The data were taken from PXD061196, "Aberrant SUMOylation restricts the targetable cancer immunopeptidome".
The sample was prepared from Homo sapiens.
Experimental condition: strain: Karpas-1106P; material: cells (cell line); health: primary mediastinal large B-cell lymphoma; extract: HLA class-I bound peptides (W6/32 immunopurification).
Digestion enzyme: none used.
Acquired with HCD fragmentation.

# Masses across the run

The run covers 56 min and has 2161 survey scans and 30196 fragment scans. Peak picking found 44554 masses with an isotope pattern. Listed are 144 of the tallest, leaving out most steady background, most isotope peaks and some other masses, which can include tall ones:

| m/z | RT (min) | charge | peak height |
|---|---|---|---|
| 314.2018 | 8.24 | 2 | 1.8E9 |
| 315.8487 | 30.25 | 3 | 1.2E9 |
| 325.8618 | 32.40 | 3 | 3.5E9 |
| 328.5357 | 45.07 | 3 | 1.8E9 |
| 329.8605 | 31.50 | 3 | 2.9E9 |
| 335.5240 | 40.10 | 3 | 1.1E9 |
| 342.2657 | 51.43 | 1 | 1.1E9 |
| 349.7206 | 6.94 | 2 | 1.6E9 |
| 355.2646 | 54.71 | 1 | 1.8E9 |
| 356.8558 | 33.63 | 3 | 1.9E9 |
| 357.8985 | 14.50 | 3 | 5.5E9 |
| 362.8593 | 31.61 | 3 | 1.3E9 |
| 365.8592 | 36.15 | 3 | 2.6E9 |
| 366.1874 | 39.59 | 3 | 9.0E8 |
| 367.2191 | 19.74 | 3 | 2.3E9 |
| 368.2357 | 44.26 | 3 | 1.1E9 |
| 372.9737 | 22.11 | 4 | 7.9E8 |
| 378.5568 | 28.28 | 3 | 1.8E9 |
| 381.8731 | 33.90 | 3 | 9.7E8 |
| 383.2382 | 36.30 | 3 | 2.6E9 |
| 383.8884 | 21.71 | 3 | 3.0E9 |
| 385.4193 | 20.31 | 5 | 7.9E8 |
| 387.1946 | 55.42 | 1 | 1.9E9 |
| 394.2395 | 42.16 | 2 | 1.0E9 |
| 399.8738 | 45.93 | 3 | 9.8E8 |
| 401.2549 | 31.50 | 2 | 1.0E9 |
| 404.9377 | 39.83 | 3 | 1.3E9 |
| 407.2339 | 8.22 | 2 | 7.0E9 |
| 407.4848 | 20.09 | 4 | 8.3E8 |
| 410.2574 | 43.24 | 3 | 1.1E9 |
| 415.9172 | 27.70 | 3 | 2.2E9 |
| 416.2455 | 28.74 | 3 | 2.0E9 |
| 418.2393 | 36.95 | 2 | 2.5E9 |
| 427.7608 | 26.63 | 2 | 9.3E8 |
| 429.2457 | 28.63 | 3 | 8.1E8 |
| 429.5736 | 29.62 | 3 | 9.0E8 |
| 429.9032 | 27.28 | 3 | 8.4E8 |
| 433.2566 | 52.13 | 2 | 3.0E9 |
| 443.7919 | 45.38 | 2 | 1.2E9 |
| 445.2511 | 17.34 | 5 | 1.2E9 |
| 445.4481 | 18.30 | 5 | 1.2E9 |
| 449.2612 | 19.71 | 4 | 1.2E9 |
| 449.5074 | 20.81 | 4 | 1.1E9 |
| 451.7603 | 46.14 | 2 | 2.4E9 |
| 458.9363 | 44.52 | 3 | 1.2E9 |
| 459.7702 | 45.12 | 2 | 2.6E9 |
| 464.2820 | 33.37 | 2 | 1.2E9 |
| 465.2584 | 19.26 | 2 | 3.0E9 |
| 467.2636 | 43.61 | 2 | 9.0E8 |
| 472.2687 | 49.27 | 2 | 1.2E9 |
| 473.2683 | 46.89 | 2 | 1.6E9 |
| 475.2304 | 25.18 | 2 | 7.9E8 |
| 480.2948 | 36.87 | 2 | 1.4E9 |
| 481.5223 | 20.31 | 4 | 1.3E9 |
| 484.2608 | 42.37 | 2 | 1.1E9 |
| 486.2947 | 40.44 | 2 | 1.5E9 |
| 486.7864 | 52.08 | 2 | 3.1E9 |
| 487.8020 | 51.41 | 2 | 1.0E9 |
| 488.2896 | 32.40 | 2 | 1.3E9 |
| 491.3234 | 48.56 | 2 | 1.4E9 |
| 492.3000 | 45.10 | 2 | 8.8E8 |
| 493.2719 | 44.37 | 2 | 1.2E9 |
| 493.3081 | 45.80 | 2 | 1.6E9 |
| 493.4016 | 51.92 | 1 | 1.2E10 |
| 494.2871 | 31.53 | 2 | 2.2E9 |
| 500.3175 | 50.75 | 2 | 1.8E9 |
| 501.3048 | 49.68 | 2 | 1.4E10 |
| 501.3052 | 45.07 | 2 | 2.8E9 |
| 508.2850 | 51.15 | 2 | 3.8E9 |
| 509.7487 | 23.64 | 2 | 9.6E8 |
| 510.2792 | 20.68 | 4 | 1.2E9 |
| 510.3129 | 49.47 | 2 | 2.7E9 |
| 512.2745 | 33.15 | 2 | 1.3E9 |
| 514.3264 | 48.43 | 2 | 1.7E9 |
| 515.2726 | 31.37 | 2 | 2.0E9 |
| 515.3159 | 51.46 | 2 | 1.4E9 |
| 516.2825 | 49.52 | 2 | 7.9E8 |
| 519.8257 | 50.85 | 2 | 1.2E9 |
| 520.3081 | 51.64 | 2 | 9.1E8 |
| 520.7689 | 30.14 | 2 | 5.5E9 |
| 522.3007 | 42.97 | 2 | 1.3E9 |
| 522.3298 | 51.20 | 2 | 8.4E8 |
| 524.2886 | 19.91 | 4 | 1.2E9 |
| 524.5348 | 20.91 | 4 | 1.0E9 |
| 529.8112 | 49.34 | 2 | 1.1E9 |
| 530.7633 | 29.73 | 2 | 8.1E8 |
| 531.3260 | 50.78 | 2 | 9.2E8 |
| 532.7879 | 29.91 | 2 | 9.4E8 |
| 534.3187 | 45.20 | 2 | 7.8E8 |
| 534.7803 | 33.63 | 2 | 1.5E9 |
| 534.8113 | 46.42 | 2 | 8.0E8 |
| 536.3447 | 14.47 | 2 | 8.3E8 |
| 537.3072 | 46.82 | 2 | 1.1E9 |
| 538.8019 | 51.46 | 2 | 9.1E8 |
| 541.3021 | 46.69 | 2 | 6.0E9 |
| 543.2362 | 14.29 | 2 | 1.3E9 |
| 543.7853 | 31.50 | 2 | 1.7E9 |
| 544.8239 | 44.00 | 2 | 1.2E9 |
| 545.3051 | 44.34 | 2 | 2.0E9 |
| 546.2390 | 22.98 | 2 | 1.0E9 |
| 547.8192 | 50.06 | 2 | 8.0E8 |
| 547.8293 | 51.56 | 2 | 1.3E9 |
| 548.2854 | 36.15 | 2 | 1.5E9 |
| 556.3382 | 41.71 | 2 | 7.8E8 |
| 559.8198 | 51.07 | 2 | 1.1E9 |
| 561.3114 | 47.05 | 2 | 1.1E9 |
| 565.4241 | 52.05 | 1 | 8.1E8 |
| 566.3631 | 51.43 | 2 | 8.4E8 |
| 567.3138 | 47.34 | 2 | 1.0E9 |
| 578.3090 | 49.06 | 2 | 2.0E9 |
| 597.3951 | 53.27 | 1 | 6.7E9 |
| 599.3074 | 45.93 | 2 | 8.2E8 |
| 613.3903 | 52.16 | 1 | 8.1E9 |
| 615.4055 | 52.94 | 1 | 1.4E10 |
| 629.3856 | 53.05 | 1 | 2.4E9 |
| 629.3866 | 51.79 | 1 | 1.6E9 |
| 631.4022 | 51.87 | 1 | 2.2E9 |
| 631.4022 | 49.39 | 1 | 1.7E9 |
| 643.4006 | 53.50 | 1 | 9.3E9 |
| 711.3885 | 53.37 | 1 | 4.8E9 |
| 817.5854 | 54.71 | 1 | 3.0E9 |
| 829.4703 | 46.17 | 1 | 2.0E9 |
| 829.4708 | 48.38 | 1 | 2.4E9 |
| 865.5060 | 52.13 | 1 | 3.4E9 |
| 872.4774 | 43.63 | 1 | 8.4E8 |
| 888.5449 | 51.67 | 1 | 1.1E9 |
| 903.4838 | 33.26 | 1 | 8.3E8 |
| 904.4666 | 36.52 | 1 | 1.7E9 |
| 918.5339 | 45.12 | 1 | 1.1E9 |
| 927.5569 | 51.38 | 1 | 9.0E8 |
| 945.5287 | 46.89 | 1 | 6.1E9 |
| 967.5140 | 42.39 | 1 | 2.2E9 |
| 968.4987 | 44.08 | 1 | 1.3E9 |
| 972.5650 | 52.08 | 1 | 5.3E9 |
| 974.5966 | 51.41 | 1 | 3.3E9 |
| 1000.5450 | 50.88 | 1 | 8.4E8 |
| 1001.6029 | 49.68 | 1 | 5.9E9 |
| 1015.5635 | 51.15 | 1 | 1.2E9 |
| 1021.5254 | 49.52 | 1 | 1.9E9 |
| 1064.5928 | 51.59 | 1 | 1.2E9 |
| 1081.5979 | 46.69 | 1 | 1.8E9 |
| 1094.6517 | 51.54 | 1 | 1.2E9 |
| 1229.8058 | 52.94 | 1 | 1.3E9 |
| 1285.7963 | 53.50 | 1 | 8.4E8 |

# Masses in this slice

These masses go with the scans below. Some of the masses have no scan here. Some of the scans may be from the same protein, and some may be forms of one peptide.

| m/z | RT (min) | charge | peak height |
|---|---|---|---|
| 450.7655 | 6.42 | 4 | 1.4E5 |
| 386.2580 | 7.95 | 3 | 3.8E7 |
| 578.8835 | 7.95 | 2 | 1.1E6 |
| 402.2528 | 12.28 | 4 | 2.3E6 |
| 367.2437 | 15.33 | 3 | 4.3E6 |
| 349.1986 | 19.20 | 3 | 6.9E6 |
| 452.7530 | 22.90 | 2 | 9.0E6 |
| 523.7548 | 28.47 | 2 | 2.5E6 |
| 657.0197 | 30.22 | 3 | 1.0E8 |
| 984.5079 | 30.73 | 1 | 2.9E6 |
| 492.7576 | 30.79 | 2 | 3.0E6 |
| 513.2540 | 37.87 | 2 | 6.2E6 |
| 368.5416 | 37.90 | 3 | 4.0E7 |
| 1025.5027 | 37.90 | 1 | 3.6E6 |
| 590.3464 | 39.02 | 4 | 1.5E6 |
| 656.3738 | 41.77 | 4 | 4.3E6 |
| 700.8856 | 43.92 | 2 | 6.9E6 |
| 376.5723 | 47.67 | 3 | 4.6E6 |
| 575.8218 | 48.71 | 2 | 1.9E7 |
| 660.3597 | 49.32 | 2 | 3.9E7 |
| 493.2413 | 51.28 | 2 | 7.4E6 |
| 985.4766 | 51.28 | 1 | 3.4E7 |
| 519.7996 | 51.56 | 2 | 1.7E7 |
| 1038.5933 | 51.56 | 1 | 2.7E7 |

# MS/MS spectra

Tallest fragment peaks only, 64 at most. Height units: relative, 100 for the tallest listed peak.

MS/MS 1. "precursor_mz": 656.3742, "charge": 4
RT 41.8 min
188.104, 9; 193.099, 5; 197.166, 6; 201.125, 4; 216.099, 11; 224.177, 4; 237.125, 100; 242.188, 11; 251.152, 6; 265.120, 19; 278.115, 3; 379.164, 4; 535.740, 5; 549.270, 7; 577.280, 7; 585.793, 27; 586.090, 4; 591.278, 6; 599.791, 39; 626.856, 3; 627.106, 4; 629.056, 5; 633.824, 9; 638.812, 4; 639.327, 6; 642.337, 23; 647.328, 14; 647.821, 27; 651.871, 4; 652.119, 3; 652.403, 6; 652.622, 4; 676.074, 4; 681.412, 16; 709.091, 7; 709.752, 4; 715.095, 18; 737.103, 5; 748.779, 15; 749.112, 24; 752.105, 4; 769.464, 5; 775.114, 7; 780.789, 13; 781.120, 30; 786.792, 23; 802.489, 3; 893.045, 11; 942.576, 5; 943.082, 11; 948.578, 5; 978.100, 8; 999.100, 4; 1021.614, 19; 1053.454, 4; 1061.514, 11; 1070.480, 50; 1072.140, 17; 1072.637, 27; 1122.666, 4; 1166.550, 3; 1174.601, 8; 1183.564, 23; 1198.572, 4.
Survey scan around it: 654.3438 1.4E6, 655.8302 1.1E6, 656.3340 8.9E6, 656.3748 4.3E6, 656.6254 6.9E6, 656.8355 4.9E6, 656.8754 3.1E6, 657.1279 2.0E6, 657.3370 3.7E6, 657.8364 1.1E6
First choice: TYNTTSAVTVKSAIRRLKELKDQ
Assignment confidence: strong
Peaks accounted for: 893.045 is y15++ | 942.576 is y16++ | 978.100 is y17++ | 652.403 is y17+++ | 1021.614 is y18++ | 681.412 is y18+++ | 1072.140 is y19++ | 715.095 is y19+++ | 1122.666 is y20++ | 748.779 is y20+++ | 786.792 is y21+++ | 265.120 is b2 | 379.164 is b3 | 237.125 is a2 | 651.871 is precursor-H2O++++ | 652.119 is precursor-NH3++++ | 749.112 is y20+++ M+1 | 943.082 is y16++ M+1 | 1072.637 is y19++ M+1

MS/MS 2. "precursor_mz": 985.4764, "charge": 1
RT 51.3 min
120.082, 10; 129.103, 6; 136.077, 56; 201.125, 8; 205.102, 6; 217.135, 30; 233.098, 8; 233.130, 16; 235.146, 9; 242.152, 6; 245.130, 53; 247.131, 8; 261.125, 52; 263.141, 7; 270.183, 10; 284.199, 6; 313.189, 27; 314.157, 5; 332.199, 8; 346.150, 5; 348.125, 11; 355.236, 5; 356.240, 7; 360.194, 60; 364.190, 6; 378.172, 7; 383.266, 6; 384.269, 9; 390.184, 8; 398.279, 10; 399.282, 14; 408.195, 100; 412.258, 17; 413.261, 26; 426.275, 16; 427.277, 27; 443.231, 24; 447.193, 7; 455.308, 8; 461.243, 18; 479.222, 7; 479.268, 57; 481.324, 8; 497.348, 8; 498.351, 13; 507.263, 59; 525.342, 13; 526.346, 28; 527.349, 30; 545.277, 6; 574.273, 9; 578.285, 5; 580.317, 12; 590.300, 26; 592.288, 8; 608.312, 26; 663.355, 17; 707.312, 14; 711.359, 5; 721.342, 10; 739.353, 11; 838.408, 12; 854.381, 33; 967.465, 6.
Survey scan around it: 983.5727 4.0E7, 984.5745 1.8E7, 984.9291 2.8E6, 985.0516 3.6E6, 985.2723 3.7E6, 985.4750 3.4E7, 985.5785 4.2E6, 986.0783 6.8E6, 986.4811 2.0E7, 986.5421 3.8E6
First choice: FPYVTMDI
Assignment confidence: very strong
Peaks accounted for: 247.131 is y2 | 378.172 is y3 | 479.222 is y4 | 578.285 is y5 | 838.408 is y7 | 245.130 is b2 | 408.195 is b3 | 507.263 is b4 | 608.312 is b5 | 739.353 is b6 | 854.381 is b7 | 590.300 is b5-H2O | 721.342 is b6-H2O | 217.135 is a2 | 479.268 is a4 | 580.317 is a5 | 711.359 is a6 | 967.465 is precursor-H2O | 201.125 is int VT | 205.102 is int TM-CO | 233.098 is int TM | 233.130 is int PY-CO | 235.146 is int YV-CO | 261.125 is int PY | 263.141 is int YV | 348.125 is int TMD | 360.194 is int PYV | 364.190 is int YVT | 447.193 is int VTMD | 461.243 is int PYVT | 592.288 is int PYVTM | 707.312 is int PYVTMD | 120.082 is Imm-F | 136.077 is Imm-Y

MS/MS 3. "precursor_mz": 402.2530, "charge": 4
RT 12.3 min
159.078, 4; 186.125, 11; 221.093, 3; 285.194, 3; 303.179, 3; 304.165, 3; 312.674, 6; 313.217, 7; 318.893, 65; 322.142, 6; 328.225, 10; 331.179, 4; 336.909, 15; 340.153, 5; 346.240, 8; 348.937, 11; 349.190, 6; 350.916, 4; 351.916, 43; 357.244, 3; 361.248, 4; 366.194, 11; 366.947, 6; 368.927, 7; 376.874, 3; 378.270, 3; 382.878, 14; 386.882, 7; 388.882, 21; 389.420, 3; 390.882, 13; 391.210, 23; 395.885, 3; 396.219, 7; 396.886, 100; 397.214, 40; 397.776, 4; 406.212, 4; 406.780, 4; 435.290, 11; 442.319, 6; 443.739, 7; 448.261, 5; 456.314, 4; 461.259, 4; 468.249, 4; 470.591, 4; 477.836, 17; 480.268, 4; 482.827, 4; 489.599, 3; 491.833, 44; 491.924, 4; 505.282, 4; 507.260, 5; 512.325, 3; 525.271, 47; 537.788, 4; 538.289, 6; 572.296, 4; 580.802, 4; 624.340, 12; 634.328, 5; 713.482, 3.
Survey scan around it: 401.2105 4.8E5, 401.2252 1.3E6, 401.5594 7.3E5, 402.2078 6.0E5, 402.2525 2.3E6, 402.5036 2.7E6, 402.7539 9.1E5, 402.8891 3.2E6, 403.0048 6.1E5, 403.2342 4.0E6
First choice: AKRTKKVGIVGKYGT
Assignment confidence: very strong
Peaks accounted for: 340.153 is y3 | 468.249 is y4 | 525.271 is y5 | 624.340 is y6 | 312.674 is y6++ | 512.325 is y14+++ | 713.482 is b6 | 357.244 is b6++ | 406.780 is b7++ | 435.290 is b8++ | 491.833 is b9++ | 328.225 is b9+++ | 361.248 is b10+++ | 159.078 is y2-H2O | 322.142 is y3-H2O | 507.260 is y5-H2O | 397.776 is b7-H2O++ | 482.827 is b9-H2O++ | 285.194 is int KVG | 349.190 is int GKY | 406.212 is int GKYG | 448.261 is int VGKY

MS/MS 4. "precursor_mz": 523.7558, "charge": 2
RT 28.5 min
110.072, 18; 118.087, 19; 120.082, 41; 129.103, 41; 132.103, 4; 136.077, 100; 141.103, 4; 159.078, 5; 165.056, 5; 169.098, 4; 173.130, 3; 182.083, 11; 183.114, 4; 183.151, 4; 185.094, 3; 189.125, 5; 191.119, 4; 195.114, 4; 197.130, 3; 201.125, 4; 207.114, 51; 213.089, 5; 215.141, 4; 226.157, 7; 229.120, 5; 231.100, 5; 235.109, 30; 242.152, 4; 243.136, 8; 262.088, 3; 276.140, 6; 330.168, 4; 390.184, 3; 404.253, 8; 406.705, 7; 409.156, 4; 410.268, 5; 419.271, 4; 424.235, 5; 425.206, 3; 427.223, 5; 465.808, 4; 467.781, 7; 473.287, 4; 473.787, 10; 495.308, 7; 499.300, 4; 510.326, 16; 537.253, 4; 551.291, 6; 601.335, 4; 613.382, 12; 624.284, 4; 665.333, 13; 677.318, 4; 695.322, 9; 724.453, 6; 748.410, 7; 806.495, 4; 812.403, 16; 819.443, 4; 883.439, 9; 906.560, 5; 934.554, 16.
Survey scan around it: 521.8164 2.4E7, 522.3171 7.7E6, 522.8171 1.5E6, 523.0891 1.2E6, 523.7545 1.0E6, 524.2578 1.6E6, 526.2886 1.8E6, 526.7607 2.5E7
First choice: YAFNM[+15.9949]KSAV
Assignment confidence: very strong
Peaks accounted for: 118.087 is y1 | 189.125 is y2 | 404.253 is y4 | 551.291 is y5 | 665.333 is y6 | 812.403 is y7 | 406.705 is y7++ | 883.439 is y8 | 235.109 is b2 | 601.335 is y6-CH4SO | 819.443 is y8-CH4SO | 207.114 is a2 | 159.078 is int SA | 262.088 is int NM[+15.9949] | 276.140 is int M[+15.9949]K | 390.184 is int NM[+15.9949]K | 409.156 is int FNM[+15.9949] | 537.253 is int FNM[+15.9949]K | 120.082 is Imm-F | 136.077 is Imm-Y

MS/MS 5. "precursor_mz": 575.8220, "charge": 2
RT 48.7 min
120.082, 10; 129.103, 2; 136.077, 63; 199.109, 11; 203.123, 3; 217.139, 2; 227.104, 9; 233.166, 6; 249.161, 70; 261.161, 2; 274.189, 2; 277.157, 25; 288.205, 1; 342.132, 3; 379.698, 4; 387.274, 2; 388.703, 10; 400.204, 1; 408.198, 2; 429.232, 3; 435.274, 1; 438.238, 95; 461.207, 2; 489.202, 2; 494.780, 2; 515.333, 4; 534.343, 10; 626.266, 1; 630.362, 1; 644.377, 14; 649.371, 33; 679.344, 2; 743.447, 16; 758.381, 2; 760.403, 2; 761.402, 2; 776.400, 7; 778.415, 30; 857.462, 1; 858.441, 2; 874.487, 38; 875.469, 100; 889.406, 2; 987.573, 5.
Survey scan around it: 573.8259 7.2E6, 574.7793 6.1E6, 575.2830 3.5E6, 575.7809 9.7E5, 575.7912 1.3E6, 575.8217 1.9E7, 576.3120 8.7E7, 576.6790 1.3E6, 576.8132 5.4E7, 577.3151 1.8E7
First choice: YLMVENIRL
Assignment confidence: very strong
Peaks accounted for: 288.205 is y2 | 515.333 is y4 | 644.377 is y5 | 743.447 is y6 | 874.487 is y7 | 987.573 is y8 | 277.157 is b2 | 408.198 is b3 | 857.462 is y7-NH3 | 429.232 is y7-NH3++ | 249.161 is a2 | 136.077 is Imm-Y

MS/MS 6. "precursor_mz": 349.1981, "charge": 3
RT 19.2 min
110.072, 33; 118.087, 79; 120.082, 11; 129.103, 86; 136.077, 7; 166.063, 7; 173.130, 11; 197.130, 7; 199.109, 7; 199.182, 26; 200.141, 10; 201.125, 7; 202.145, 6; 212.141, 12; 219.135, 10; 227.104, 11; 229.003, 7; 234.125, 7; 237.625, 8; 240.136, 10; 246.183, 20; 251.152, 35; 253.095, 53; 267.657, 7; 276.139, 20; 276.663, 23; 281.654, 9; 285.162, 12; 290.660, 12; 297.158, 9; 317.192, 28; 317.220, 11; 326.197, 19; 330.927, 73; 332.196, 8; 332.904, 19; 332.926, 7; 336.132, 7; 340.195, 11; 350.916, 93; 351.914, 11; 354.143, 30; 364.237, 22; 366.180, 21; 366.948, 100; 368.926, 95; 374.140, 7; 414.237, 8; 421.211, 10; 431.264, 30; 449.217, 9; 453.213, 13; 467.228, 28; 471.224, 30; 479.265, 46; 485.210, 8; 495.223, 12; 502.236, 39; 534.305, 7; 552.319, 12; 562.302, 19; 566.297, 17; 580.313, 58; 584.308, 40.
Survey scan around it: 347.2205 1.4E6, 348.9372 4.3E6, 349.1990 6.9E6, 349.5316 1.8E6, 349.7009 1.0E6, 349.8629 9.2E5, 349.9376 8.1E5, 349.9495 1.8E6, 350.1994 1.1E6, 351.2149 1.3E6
First choice: KM[+15.9949]PEINAKV
Assignment confidence: strong
Peaks accounted for: 118.087 is y1 | 246.183 is y2 | 317.220 is y3 | 431.264 is y4 | 276.139 is b2 | 502.236 is b4 | 414.237 is y4-NH3 | 212.141 is b2-CH4SO | 485.210 is b4-NH3

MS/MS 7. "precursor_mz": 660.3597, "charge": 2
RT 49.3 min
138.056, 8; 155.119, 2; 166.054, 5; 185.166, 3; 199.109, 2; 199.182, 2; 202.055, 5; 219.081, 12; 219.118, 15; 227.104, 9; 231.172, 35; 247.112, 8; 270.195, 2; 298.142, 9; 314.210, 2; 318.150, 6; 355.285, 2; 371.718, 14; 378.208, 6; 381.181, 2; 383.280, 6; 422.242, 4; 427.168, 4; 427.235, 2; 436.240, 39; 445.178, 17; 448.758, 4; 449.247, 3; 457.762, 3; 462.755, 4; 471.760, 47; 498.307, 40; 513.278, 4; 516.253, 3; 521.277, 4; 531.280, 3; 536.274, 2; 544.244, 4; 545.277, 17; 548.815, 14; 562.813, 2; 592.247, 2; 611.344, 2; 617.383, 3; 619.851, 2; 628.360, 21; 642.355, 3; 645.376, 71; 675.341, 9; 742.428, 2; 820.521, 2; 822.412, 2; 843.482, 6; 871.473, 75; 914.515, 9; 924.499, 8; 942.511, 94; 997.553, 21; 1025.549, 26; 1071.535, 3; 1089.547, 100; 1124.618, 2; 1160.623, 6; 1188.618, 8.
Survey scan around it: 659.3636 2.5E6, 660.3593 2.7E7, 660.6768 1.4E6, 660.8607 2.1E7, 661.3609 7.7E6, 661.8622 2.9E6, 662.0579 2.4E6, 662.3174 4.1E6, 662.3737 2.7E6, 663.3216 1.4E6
First choice: RLLDFPEAM[+15.9949]VL
Assignment confidence: very strong
Peaks accounted for: 231.172 is y2 | 378.208 is y3 | 449.247 is y4 | 675.341 is y6 | 822.412 is y7 | 270.195 is b2 | 383.280 is b3 | 498.307 is b4 | 645.376 is b5 | 742.428 is b6 | 371.718 is b6++ | 871.473 is b7 | 436.240 is b7++ | 942.511 is b8 | 471.760 is b8++ | 1089.547 is b9 | 545.277 is b9++ | 1188.618 is b10 | 314.210 is y3-CH4SO | 611.344 is y6-CH4SO | 427.235 is b7-H2O++ | 924.499 is b8-H2O | 462.755 is b8-H2O++ | 1025.549 is b9-CH4SO | 1071.535 is b9-H2O | 536.274 is b9-H2O++ | 1124.618 is b10-CH4SO | 355.285 is a3 | 617.383 is a5 | 843.482 is a7 | 914.515 is a8 | 1160.623 is a10 | 628.360 is precursor-CH4SO++ | 199.109 is int PE-CO | 219.081 is int AM[+15.9949] | 219.118 is int M[+15.9949]V-CO | 227.104 is int PE | 247.112 is int M[+15.9949]V | 298.142 is int PEA | 318.150 is int AM[+15.9949]V | 445.178 is int PEAM[+15.9949] | 544.244 is int PEAM[+15.9949]V

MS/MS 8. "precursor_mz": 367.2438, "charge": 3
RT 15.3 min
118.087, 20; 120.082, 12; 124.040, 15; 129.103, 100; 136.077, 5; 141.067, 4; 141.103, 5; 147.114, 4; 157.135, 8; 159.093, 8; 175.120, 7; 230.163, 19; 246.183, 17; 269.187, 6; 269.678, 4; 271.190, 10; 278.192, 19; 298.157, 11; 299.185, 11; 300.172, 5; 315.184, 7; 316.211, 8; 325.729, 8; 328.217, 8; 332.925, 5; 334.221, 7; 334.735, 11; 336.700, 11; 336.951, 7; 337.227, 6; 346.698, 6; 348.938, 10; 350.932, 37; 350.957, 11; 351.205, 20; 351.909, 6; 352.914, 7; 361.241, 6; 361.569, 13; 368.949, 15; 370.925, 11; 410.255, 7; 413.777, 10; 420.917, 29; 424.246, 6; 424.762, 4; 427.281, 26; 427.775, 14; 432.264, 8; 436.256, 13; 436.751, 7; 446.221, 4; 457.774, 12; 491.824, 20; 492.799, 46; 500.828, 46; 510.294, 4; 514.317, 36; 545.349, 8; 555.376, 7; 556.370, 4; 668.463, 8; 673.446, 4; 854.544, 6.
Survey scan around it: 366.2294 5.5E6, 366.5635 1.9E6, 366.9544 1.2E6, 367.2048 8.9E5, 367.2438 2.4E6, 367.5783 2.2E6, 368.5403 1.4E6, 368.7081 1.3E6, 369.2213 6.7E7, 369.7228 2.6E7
First choice: RAAKKLWKV
Assignment confidence: very strong
Peaks accounted for: 118.087 is y1 | 246.183 is y2 | 432.264 is y3 | 545.349 is y4 | 673.446 is y5 | 337.227 is y5++ | 299.185 is b3 | 427.281 is b4 | 555.376 is b5 | 278.192 is b5++ | 668.463 is b6 | 334.735 is b6++ | 854.544 is b7 | 427.775 is b7++ | 491.824 is b8++ | 410.255 is b4-NH3 | 269.187 is b5-H2O++ | 269.678 is b5-NH3++ | 325.729 is b6-H2O++ | 271.190 is a3 | 361.241 is precursor-H2O+++ | 361.569 is precursor-NH3+++ | 159.093 is Imm-W

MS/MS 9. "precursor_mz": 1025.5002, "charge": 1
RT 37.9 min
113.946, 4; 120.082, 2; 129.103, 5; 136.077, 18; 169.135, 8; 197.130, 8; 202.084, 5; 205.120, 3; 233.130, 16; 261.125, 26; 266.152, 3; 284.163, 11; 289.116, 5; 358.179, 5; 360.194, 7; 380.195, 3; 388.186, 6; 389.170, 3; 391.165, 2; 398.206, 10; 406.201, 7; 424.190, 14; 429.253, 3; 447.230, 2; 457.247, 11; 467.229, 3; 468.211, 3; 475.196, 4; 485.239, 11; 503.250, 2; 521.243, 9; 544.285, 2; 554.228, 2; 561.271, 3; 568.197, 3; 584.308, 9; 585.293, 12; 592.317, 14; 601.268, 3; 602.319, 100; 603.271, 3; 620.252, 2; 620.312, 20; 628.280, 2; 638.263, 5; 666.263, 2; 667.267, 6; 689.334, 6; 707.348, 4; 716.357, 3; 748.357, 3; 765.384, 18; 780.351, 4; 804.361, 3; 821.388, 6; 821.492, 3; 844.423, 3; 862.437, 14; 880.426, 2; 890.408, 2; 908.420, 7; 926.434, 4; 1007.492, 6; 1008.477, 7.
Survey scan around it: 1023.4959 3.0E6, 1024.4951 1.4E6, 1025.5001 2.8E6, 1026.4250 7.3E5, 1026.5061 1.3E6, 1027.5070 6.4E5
First choice: YPYPVSNSV
Assignment confidence: very strong
Peaks accounted for: 205.120 is y2 | 406.201 is y4 | 602.319 is y6 | 765.384 is y7 | 862.437 is y8 | 261.125 is b2 | 424.190 is b3 | 521.243 is b4 | 620.312 is b5 | 707.348 is b6 | 821.388 is b7 | 908.420 is b8 | 388.186 is y4-H2O | 389.170 is y4-NH3 | 584.308 is y6-H2O | 585.293 is y6-NH3 | 748.357 is y7-NH3 | 844.423 is y8-H2O | 689.334 is b6-H2O | 804.361 is b7-NH3 | 890.408 is b8-H2O | 233.130 is a2 | 592.317 is a5 | 880.426 is a8 | 1007.492 is precursor-H2O | 1008.477 is precursor-NH3 | 169.135 is int PV-CO | 197.130 is int PV | 202.084 is int SN | 266.152 is int PVS-H2O | 284.163 is int PVS | 289.116 is int SNS | 358.179 is int PYP | 360.194 is int YPV | 398.206 is int PVSN | 447.230 is int YPVS | 457.247 is int PYPV | 485.239 is int PVSNS | 136.077 is Imm-Y

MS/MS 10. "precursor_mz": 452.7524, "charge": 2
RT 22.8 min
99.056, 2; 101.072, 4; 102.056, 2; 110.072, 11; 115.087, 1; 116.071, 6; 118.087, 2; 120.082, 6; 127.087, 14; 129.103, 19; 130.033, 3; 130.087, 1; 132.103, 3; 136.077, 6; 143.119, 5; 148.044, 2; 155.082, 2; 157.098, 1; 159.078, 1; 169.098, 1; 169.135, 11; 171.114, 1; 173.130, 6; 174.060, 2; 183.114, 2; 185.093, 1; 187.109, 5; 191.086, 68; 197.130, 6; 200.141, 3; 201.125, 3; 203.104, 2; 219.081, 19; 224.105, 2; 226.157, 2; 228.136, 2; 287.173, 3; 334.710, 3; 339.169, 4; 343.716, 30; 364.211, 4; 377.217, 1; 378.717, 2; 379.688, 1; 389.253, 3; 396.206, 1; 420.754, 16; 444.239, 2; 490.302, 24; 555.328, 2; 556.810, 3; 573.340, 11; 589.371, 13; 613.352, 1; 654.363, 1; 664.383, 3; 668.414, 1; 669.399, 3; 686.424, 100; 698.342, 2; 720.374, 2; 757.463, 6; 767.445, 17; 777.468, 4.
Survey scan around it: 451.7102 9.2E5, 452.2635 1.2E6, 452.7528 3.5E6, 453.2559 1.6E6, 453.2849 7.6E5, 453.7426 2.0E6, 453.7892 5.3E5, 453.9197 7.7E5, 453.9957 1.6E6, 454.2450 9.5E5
First choice: M[+15.9949]APVTTRI
Assignment confidence: very strong
Peaks accounted for: 132.103 is y1 | 389.253 is y3 | 490.302 is y4 | 589.371 is y5 | 686.424 is y6 | 343.716 is y6++ | 757.463 is y7 | 219.081 is b2 | 668.414 is y6-H2O | 669.399 is y6-NH3 | 334.710 is y6-H2O++ | 155.082 is b2-CH4SO | 191.086 is a2 | 420.754 is precursor-CH4SO++ | 444.239 is precursor-NH3++ | 169.098 is int AP | 169.135 is int PV-CO | 173.130 is int VT-CO | 183.114 is int VT-H2O | 185.093 is int TT-H2O | 197.130 is int PV | 201.125 is int VT | 203.104 is int TT | 555.328 is int PVTTR

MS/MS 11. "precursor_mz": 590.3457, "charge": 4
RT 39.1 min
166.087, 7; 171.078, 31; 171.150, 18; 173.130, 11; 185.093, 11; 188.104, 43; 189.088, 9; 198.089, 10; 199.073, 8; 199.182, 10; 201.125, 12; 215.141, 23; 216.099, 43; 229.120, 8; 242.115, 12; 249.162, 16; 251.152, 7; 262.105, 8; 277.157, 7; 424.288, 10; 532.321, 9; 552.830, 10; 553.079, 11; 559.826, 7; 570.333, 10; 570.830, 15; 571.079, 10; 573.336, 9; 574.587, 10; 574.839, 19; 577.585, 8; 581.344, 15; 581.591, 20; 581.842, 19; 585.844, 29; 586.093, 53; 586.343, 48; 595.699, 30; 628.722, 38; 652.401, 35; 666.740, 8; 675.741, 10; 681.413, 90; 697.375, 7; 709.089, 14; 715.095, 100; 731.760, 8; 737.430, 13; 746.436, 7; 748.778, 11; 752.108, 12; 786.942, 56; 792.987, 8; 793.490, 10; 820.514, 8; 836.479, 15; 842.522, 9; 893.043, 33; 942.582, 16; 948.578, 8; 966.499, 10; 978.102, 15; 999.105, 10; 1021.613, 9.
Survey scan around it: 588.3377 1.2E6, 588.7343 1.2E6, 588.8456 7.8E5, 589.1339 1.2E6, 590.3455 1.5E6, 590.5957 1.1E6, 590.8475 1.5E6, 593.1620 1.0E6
Compared with scan 1, the neutral mass is about 264.11 Da lighter. Shared peaks include that scan's y15++, y16++, y17++, y17+++, y18++, y18+++, y19+++ and y20+++.
First choice: NTTSAVTVKSAIRRLKELKDQ
Assignment confidence: strong
Peaks accounted for: 262.105 is y2 | 792.987 is y13++ | 842.522 is y14++ | 893.043 is y15++ | 595.699 is y15+++ | 942.582 is y16++ | 628.722 is y16+++ | 978.102 is y17++ | 652.401 is y17+++ | 1021.613 is y18++ | 681.413 is y18+++ | 715.095 is y19+++ | 748.778 is y20+++ | 216.099 is b2 | 198.089 is b2-H2O | 199.073 is b2-NH3 | 188.104 is a2 | 585.844 is precursor-H2O++++ | 586.093 is precursor-NH3++++ | 171.078 is int TS-H2O | 173.130 is int VT-CO | 189.088 is int TS | 201.125 is int VT | 586.343 is precursor-NH3++++ M+1 | 793.490 is y13++ M+1

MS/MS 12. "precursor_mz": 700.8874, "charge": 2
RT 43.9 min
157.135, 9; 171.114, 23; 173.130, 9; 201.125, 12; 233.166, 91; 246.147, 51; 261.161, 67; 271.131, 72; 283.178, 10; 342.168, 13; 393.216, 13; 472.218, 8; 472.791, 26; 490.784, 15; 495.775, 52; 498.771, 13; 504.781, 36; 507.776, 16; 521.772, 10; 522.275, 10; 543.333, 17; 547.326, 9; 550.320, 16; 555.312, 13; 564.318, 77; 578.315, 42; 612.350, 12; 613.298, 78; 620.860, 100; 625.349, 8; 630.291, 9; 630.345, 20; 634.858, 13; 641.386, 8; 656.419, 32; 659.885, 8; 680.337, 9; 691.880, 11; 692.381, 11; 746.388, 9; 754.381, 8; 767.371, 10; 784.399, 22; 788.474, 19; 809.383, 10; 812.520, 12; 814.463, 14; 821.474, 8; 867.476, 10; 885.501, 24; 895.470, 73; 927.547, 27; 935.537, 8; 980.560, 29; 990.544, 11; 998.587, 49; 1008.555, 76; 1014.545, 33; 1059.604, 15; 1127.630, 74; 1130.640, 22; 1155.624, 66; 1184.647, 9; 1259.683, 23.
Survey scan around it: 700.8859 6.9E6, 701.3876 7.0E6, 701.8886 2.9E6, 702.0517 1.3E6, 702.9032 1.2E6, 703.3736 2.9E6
First choice: [+42.0106]-VEADRPGKLFIGG
Assignment confidence: very strong
Peaks accounted for: 246.147 is y3 | 393.216 is y4 | 788.474 is y8 | 472.791 is y9++ | 1059.604 is y10 | 1130.640 is y11 | 1259.683 is y12 | 630.345 is y12++ | 271.131 is b2 | 342.168 is b3 | 613.298 is b5 | 767.371 is b7 | 895.470 is b8 | 1008.555 is b9 | 504.781 is b9++ | 1155.624 is b10 | 578.315 is b10++ | 634.858 is b11++ | 927.547 is y9-NH3 | 990.544 is b9-H2O | 495.775 is b9-H2O++ | 867.476 is a8 | 980.560 is a9 | 1127.630 is a10 | 691.880 is precursor-H2O++ | 171.114 is int IG | 233.166 is int LF-CO | 261.161 is int LF | 283.178 is int PGK | 472.218 is int EADR | 543.333 is int PGKLF | 656.419 is int PGKLFI | 692.381 is precursor-H2O++ M+1

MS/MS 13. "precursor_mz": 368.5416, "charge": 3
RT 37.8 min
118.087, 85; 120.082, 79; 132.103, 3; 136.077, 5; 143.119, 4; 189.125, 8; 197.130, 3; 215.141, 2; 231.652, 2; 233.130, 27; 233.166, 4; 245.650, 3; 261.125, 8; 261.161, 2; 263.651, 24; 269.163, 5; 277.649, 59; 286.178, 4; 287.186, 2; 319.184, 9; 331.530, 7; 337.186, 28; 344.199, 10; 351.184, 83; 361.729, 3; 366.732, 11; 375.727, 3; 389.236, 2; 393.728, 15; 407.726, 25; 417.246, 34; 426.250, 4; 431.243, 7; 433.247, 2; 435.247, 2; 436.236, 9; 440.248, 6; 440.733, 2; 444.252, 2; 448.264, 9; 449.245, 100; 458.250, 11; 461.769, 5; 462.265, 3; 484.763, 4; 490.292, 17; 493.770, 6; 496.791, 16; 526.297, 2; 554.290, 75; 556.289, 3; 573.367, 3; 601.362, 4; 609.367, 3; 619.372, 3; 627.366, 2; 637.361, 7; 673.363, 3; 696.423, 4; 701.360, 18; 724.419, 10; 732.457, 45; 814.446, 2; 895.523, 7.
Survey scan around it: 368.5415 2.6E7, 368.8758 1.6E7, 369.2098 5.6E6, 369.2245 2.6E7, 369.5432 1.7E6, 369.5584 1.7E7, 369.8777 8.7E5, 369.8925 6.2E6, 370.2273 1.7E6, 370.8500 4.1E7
First choice: RM[+15.9949]LHFLTAV
Assignment confidence: very strong
Peaks accounted for: 118.087 is y1 | 189.125 is y2 | 344.199 is y6++ | 554.290 is b4 | 277.649 is b4++ | 701.360 is b5 | 351.184 is b5++ | 814.446 is b6 | 407.726 is b6++ | 458.250 is b7++ | 493.770 is b8++ | 490.292 is b4-CH4SO | 637.361 is b5-CH4SO | 449.245 is b7-H2O++ | 484.763 is b8-H2O++ | 389.236 is a3 | 526.297 is a4 | 673.363 is a5 | 197.130 is int LT-H2O | 215.141 is int LT | 233.166 is int FL-CO | 261.161 is int FL | 286.178 is int LTA | 433.247 is int FLTA | 120.082 is Imm-F

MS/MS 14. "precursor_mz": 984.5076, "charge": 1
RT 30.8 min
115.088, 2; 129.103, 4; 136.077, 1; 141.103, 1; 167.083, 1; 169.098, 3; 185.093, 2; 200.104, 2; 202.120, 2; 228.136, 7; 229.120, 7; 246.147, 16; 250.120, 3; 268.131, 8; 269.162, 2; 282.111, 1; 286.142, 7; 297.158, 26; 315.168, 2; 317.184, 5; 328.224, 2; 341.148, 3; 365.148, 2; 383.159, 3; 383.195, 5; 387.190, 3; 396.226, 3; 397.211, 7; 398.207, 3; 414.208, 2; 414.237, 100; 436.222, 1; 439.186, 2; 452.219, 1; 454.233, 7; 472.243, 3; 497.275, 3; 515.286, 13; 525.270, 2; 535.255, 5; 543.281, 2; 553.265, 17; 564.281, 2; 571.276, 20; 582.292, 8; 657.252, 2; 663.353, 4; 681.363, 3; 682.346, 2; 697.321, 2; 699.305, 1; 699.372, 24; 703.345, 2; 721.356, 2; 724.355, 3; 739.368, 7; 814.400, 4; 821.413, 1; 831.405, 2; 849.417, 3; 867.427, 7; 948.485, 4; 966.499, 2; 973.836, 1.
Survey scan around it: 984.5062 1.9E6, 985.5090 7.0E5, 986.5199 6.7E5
First choice: GLDPSTPAQV
Assignment confidence: very strong
Peaks accounted for: 246.147 is y2 | 317.184 is y3 | 414.237 is y4 | 515.286 is y5 | 699.372 is y7 | 814.400 is y8 | 286.142 is b3 | 383.195 is b4 | 571.276 is b6 | 739.368 is b8 | 867.427 is b9 | 228.136 is y2-H2O | 396.226 is y4-H2O | 497.275 is y5-H2O | 681.363 is y7-H2O | 682.346 is y7-NH3 | 452.219 is b5-H2O | 553.265 is b6-H2O | 721.356 is b8-H2O | 849.417 is b9-H2O | 543.281 is a6 | 966.499 is precursor-H2O | 141.103 is int PA-CO | 167.083 is int PS-H2O | 169.098 is int PA | 185.093 is int PS | 200.104 is int AQ | 229.120 is int LD | 297.158 is int PAQ | 398.207 is int TPAQ | 454.233 is int PSTPA | 582.292 is int PSTPAQ

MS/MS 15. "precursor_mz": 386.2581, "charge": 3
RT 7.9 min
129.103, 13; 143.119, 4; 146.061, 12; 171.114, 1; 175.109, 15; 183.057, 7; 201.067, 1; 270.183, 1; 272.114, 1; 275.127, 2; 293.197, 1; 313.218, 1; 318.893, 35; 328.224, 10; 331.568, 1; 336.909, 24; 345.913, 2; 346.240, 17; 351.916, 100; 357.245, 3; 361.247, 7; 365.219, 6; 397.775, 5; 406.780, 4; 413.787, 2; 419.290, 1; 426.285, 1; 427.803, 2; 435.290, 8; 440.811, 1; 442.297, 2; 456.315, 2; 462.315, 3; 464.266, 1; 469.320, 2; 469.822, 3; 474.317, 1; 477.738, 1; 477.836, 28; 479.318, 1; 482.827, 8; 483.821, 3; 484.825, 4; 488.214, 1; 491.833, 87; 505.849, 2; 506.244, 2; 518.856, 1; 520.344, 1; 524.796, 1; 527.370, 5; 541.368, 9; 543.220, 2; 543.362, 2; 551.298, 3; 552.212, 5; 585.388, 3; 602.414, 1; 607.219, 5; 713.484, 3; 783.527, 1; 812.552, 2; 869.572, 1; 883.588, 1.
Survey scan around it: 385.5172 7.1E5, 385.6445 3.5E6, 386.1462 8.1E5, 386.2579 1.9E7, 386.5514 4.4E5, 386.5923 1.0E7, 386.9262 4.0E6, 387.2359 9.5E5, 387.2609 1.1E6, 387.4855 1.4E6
Against scan 3, the neutral mass is about 449.23 Da lighter. Recurring here: scan 3's b6, b6++, b7++, b8++ and b9++. Shifted by that mass: that scan's y6 to 175.109 (y2 here).
First choice: AKRTKKVGIVG
Assignment confidence: very strong
Peaks accounted for: 175.109 is y2 | 479.318 is y9++ | 543.362 is y10++ | 585.388 is b5 | 293.197 is b5++ | 713.484 is b6 | 357.245 is b6++ | 812.552 is b7 | 406.780 is b7++ | 869.572 is b8 | 435.290 is b8++ | 491.833 is b9++ | 541.368 is b10++ | 270.183 is y3-H2O | 397.775 is b7-H2O++ | 426.285 is b8-H2O++ | 482.827 is b9-H2O++

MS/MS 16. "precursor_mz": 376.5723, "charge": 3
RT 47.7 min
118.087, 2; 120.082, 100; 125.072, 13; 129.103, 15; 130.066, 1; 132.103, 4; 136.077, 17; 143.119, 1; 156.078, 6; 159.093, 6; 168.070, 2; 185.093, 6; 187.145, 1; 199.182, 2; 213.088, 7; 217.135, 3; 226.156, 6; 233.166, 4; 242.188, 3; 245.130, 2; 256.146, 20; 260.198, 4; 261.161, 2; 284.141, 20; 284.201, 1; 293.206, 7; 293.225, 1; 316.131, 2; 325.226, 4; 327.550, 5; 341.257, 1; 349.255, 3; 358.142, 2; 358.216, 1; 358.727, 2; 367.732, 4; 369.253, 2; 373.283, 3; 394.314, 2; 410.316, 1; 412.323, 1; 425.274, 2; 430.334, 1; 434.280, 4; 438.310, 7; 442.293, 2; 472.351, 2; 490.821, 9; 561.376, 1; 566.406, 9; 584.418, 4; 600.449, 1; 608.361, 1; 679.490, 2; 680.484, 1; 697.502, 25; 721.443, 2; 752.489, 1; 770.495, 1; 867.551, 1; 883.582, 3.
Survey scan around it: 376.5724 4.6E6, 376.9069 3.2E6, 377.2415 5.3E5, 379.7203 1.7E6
First choice: FPWPKVLKI
Assignment confidence: very strong
Peaks accounted for: 132.103 is y1 | 260.198 is y2 | 373.283 is y3 | 187.145 is y3++ | 472.351 is y4 | 600.449 is y5 | 697.502 is y6 | 349.255 is y6++ | 883.582 is y7 | 442.293 is y7++ | 490.821 is y8++ | 327.550 is y8+++ | 245.130 is b2 | 242.188 is y2-H2O | 217.135 is a2 | 226.156 is int PK | 256.146 is int PW-CO | 284.141 is int PW | 325.226 is int PKV | 341.257 is int KVL | 438.310 is int PKVL | 566.406 is int PKVLK | 608.361 is int PWPKV | 721.443 is int PWPKVL | 120.082 is Imm-F | 159.093 is Imm-W

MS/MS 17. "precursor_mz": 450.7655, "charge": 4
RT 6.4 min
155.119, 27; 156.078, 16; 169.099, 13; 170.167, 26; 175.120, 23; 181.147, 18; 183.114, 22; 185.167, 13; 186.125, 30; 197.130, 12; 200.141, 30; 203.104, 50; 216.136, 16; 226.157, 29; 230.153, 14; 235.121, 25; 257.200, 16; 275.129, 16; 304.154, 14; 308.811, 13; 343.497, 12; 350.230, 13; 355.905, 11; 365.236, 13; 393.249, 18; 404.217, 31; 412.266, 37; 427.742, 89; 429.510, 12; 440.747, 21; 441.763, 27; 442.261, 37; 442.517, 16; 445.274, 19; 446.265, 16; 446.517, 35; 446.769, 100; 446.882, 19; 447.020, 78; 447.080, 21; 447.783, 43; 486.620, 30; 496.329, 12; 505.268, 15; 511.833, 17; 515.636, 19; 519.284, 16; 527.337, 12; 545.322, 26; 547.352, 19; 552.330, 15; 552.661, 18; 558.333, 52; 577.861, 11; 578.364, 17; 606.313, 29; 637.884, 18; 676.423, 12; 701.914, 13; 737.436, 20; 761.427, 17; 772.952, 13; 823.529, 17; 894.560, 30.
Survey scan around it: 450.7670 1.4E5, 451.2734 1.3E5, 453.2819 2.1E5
First choice: KAPAKKKGAAAATSSKTPS
Assignment confidence: strong
Peaks accounted for: 203.104 is y2 | 304.154 is y3 | 519.284 is y5 | 606.313 is y6 | 200.141 is b2 | 496.329 is b5 | 511.833 is b11++ | 547.352 is b12++ | 365.236 is b12+++ | 183.114 is b2-NH3 | 446.265 is precursor-H2O++++ | 446.517 is precursor-NH3++++

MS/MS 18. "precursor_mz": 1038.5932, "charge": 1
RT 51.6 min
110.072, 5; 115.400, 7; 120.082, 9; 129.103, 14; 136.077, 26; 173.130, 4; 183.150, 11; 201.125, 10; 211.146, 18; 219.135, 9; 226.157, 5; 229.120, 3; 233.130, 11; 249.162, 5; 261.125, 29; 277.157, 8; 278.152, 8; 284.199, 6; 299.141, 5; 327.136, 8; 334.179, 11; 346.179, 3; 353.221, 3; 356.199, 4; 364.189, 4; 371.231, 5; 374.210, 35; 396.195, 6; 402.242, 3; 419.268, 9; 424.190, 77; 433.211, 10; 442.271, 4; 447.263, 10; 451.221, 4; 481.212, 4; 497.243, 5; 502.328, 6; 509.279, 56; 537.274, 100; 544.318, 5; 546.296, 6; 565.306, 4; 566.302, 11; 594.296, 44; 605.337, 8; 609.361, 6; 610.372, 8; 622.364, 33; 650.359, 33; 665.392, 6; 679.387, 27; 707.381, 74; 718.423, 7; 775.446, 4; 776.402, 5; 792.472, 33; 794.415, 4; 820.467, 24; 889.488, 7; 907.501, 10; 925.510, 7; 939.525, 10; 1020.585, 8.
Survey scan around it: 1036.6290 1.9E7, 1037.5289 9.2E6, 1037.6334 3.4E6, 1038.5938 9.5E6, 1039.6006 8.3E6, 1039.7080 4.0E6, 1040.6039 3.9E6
First choice: LPYYIGISI
Assignment confidence: very strong
Peaks accounted for: 219.135 is y2 | 502.328 is y5 | 665.392 is y6 | 925.510 is y8 | 211.146 is b2 | 374.210 is b3 | 537.274 is b4 | 650.359 is b5 | 707.381 is b6 | 820.467 is b7 | 907.501 is b8 | 201.125 is y2-H2O | 371.231 is y4-H2O | 889.488 is b8-H2O | 183.150 is a2 | 509.279 is a4 | 622.364 is a5 | 679.387 is a6 | 792.472 is a7 | 1020.585 is precursor-H2O | 233.130 is int PY-CO | 249.162 is int YI-CO | 261.125 is int PY | 277.157 is int YI | 284.199 is int IGI | 299.141 is int YY-CO | 327.136 is int YY | 334.179 is int YIG | 424.190 is int PYY | 447.263 is int YIGI | 497.243 is int YYIG | 594.296 is int PYYIG | 136.077 is Imm-Y

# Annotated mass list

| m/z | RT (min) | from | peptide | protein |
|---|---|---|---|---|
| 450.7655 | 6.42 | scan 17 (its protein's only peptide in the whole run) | KAPAKKKGAAAATSSKTPS | C19orf53 (rests on one peptide) |
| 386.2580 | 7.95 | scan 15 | AKRTKKVGIVG | RPL37A |
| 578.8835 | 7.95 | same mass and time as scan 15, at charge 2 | AKRTKKVGIVG | RPL37A |
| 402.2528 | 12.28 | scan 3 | AKRTKKVGIVGKYGT | RPL37A |
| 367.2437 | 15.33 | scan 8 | RAAKKLWKV | EPB41 |
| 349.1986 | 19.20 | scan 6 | KM[+15.9949]PEINAKV | HERPUD1 |
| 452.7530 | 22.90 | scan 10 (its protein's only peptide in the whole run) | M[+15.9949]APVTTRI | NRF1 (rests on one peptide) |
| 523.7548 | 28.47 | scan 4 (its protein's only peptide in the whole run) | YAFNM[+15.9949]KSAV | HSPA1A (rests on one peptide) |
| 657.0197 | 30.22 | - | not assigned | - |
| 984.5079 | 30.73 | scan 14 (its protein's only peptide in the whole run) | GLDPSTPAQV | LPIN1 (rests on one peptide) |
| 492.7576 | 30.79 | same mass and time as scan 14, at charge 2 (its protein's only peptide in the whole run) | GLDPSTPAQV | LPIN1 (rests on one peptide) |
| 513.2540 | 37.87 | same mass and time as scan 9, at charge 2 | YPYPVSNSV | ATXN2L |
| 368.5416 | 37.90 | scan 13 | RM[+15.9949]LHFLTAV | ATXN2L |
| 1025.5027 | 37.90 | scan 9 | YPYPVSNSV | ATXN2L |
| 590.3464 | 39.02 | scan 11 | NTTSAVTVKSAIRRLKELKDQ | RPL37A |
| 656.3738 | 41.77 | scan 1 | TYNTTSAVTVKSAIRRLKELKDQ | RPL37A |
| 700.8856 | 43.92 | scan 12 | [+42.0106]-VEADRPGKLFIGG | RBMX (or a close relative) |
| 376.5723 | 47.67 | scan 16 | FPWPKVLKI | EPB41 |
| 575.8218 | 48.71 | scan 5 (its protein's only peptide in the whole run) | YLMVENIRL | STRIP2 (rests on one peptide) |
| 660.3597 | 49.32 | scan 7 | RLLDFPEAM[+15.9949]VL | CUL9 |
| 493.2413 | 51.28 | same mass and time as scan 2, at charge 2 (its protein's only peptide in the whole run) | FPYVTMDI | SEC63 (rests on one peptide) |
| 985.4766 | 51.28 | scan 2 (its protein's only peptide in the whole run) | FPYVTMDI | SEC63 (rests on one peptide) |
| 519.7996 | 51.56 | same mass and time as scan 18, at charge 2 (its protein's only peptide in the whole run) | LPYYIGISI | CXCR4 (rests on one peptide) |
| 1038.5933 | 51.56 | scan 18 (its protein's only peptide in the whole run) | LPYYIGISI | CXCR4 (rests on one peptide) |

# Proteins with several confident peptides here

- Scans 1, 3, 11 and 15: 4 peptides of Large ribosomal subunit protein eL43 (RPL37A, P61513). These scans cover residues 2-16 and 70-92 of its 92 residues.
- Scans 8 and 16: 2 peptides of Protein 4.1 (EPB41, P11171). These scans cover residues 432-440 and 471-479 of its 864 residues.
- Scans 9 and 13: 2 peptides of Ataxin-2-like protein (ATXN2L, Q8WWM7). These scans cover residues 122-130 and 729-737 of its 1075 residues.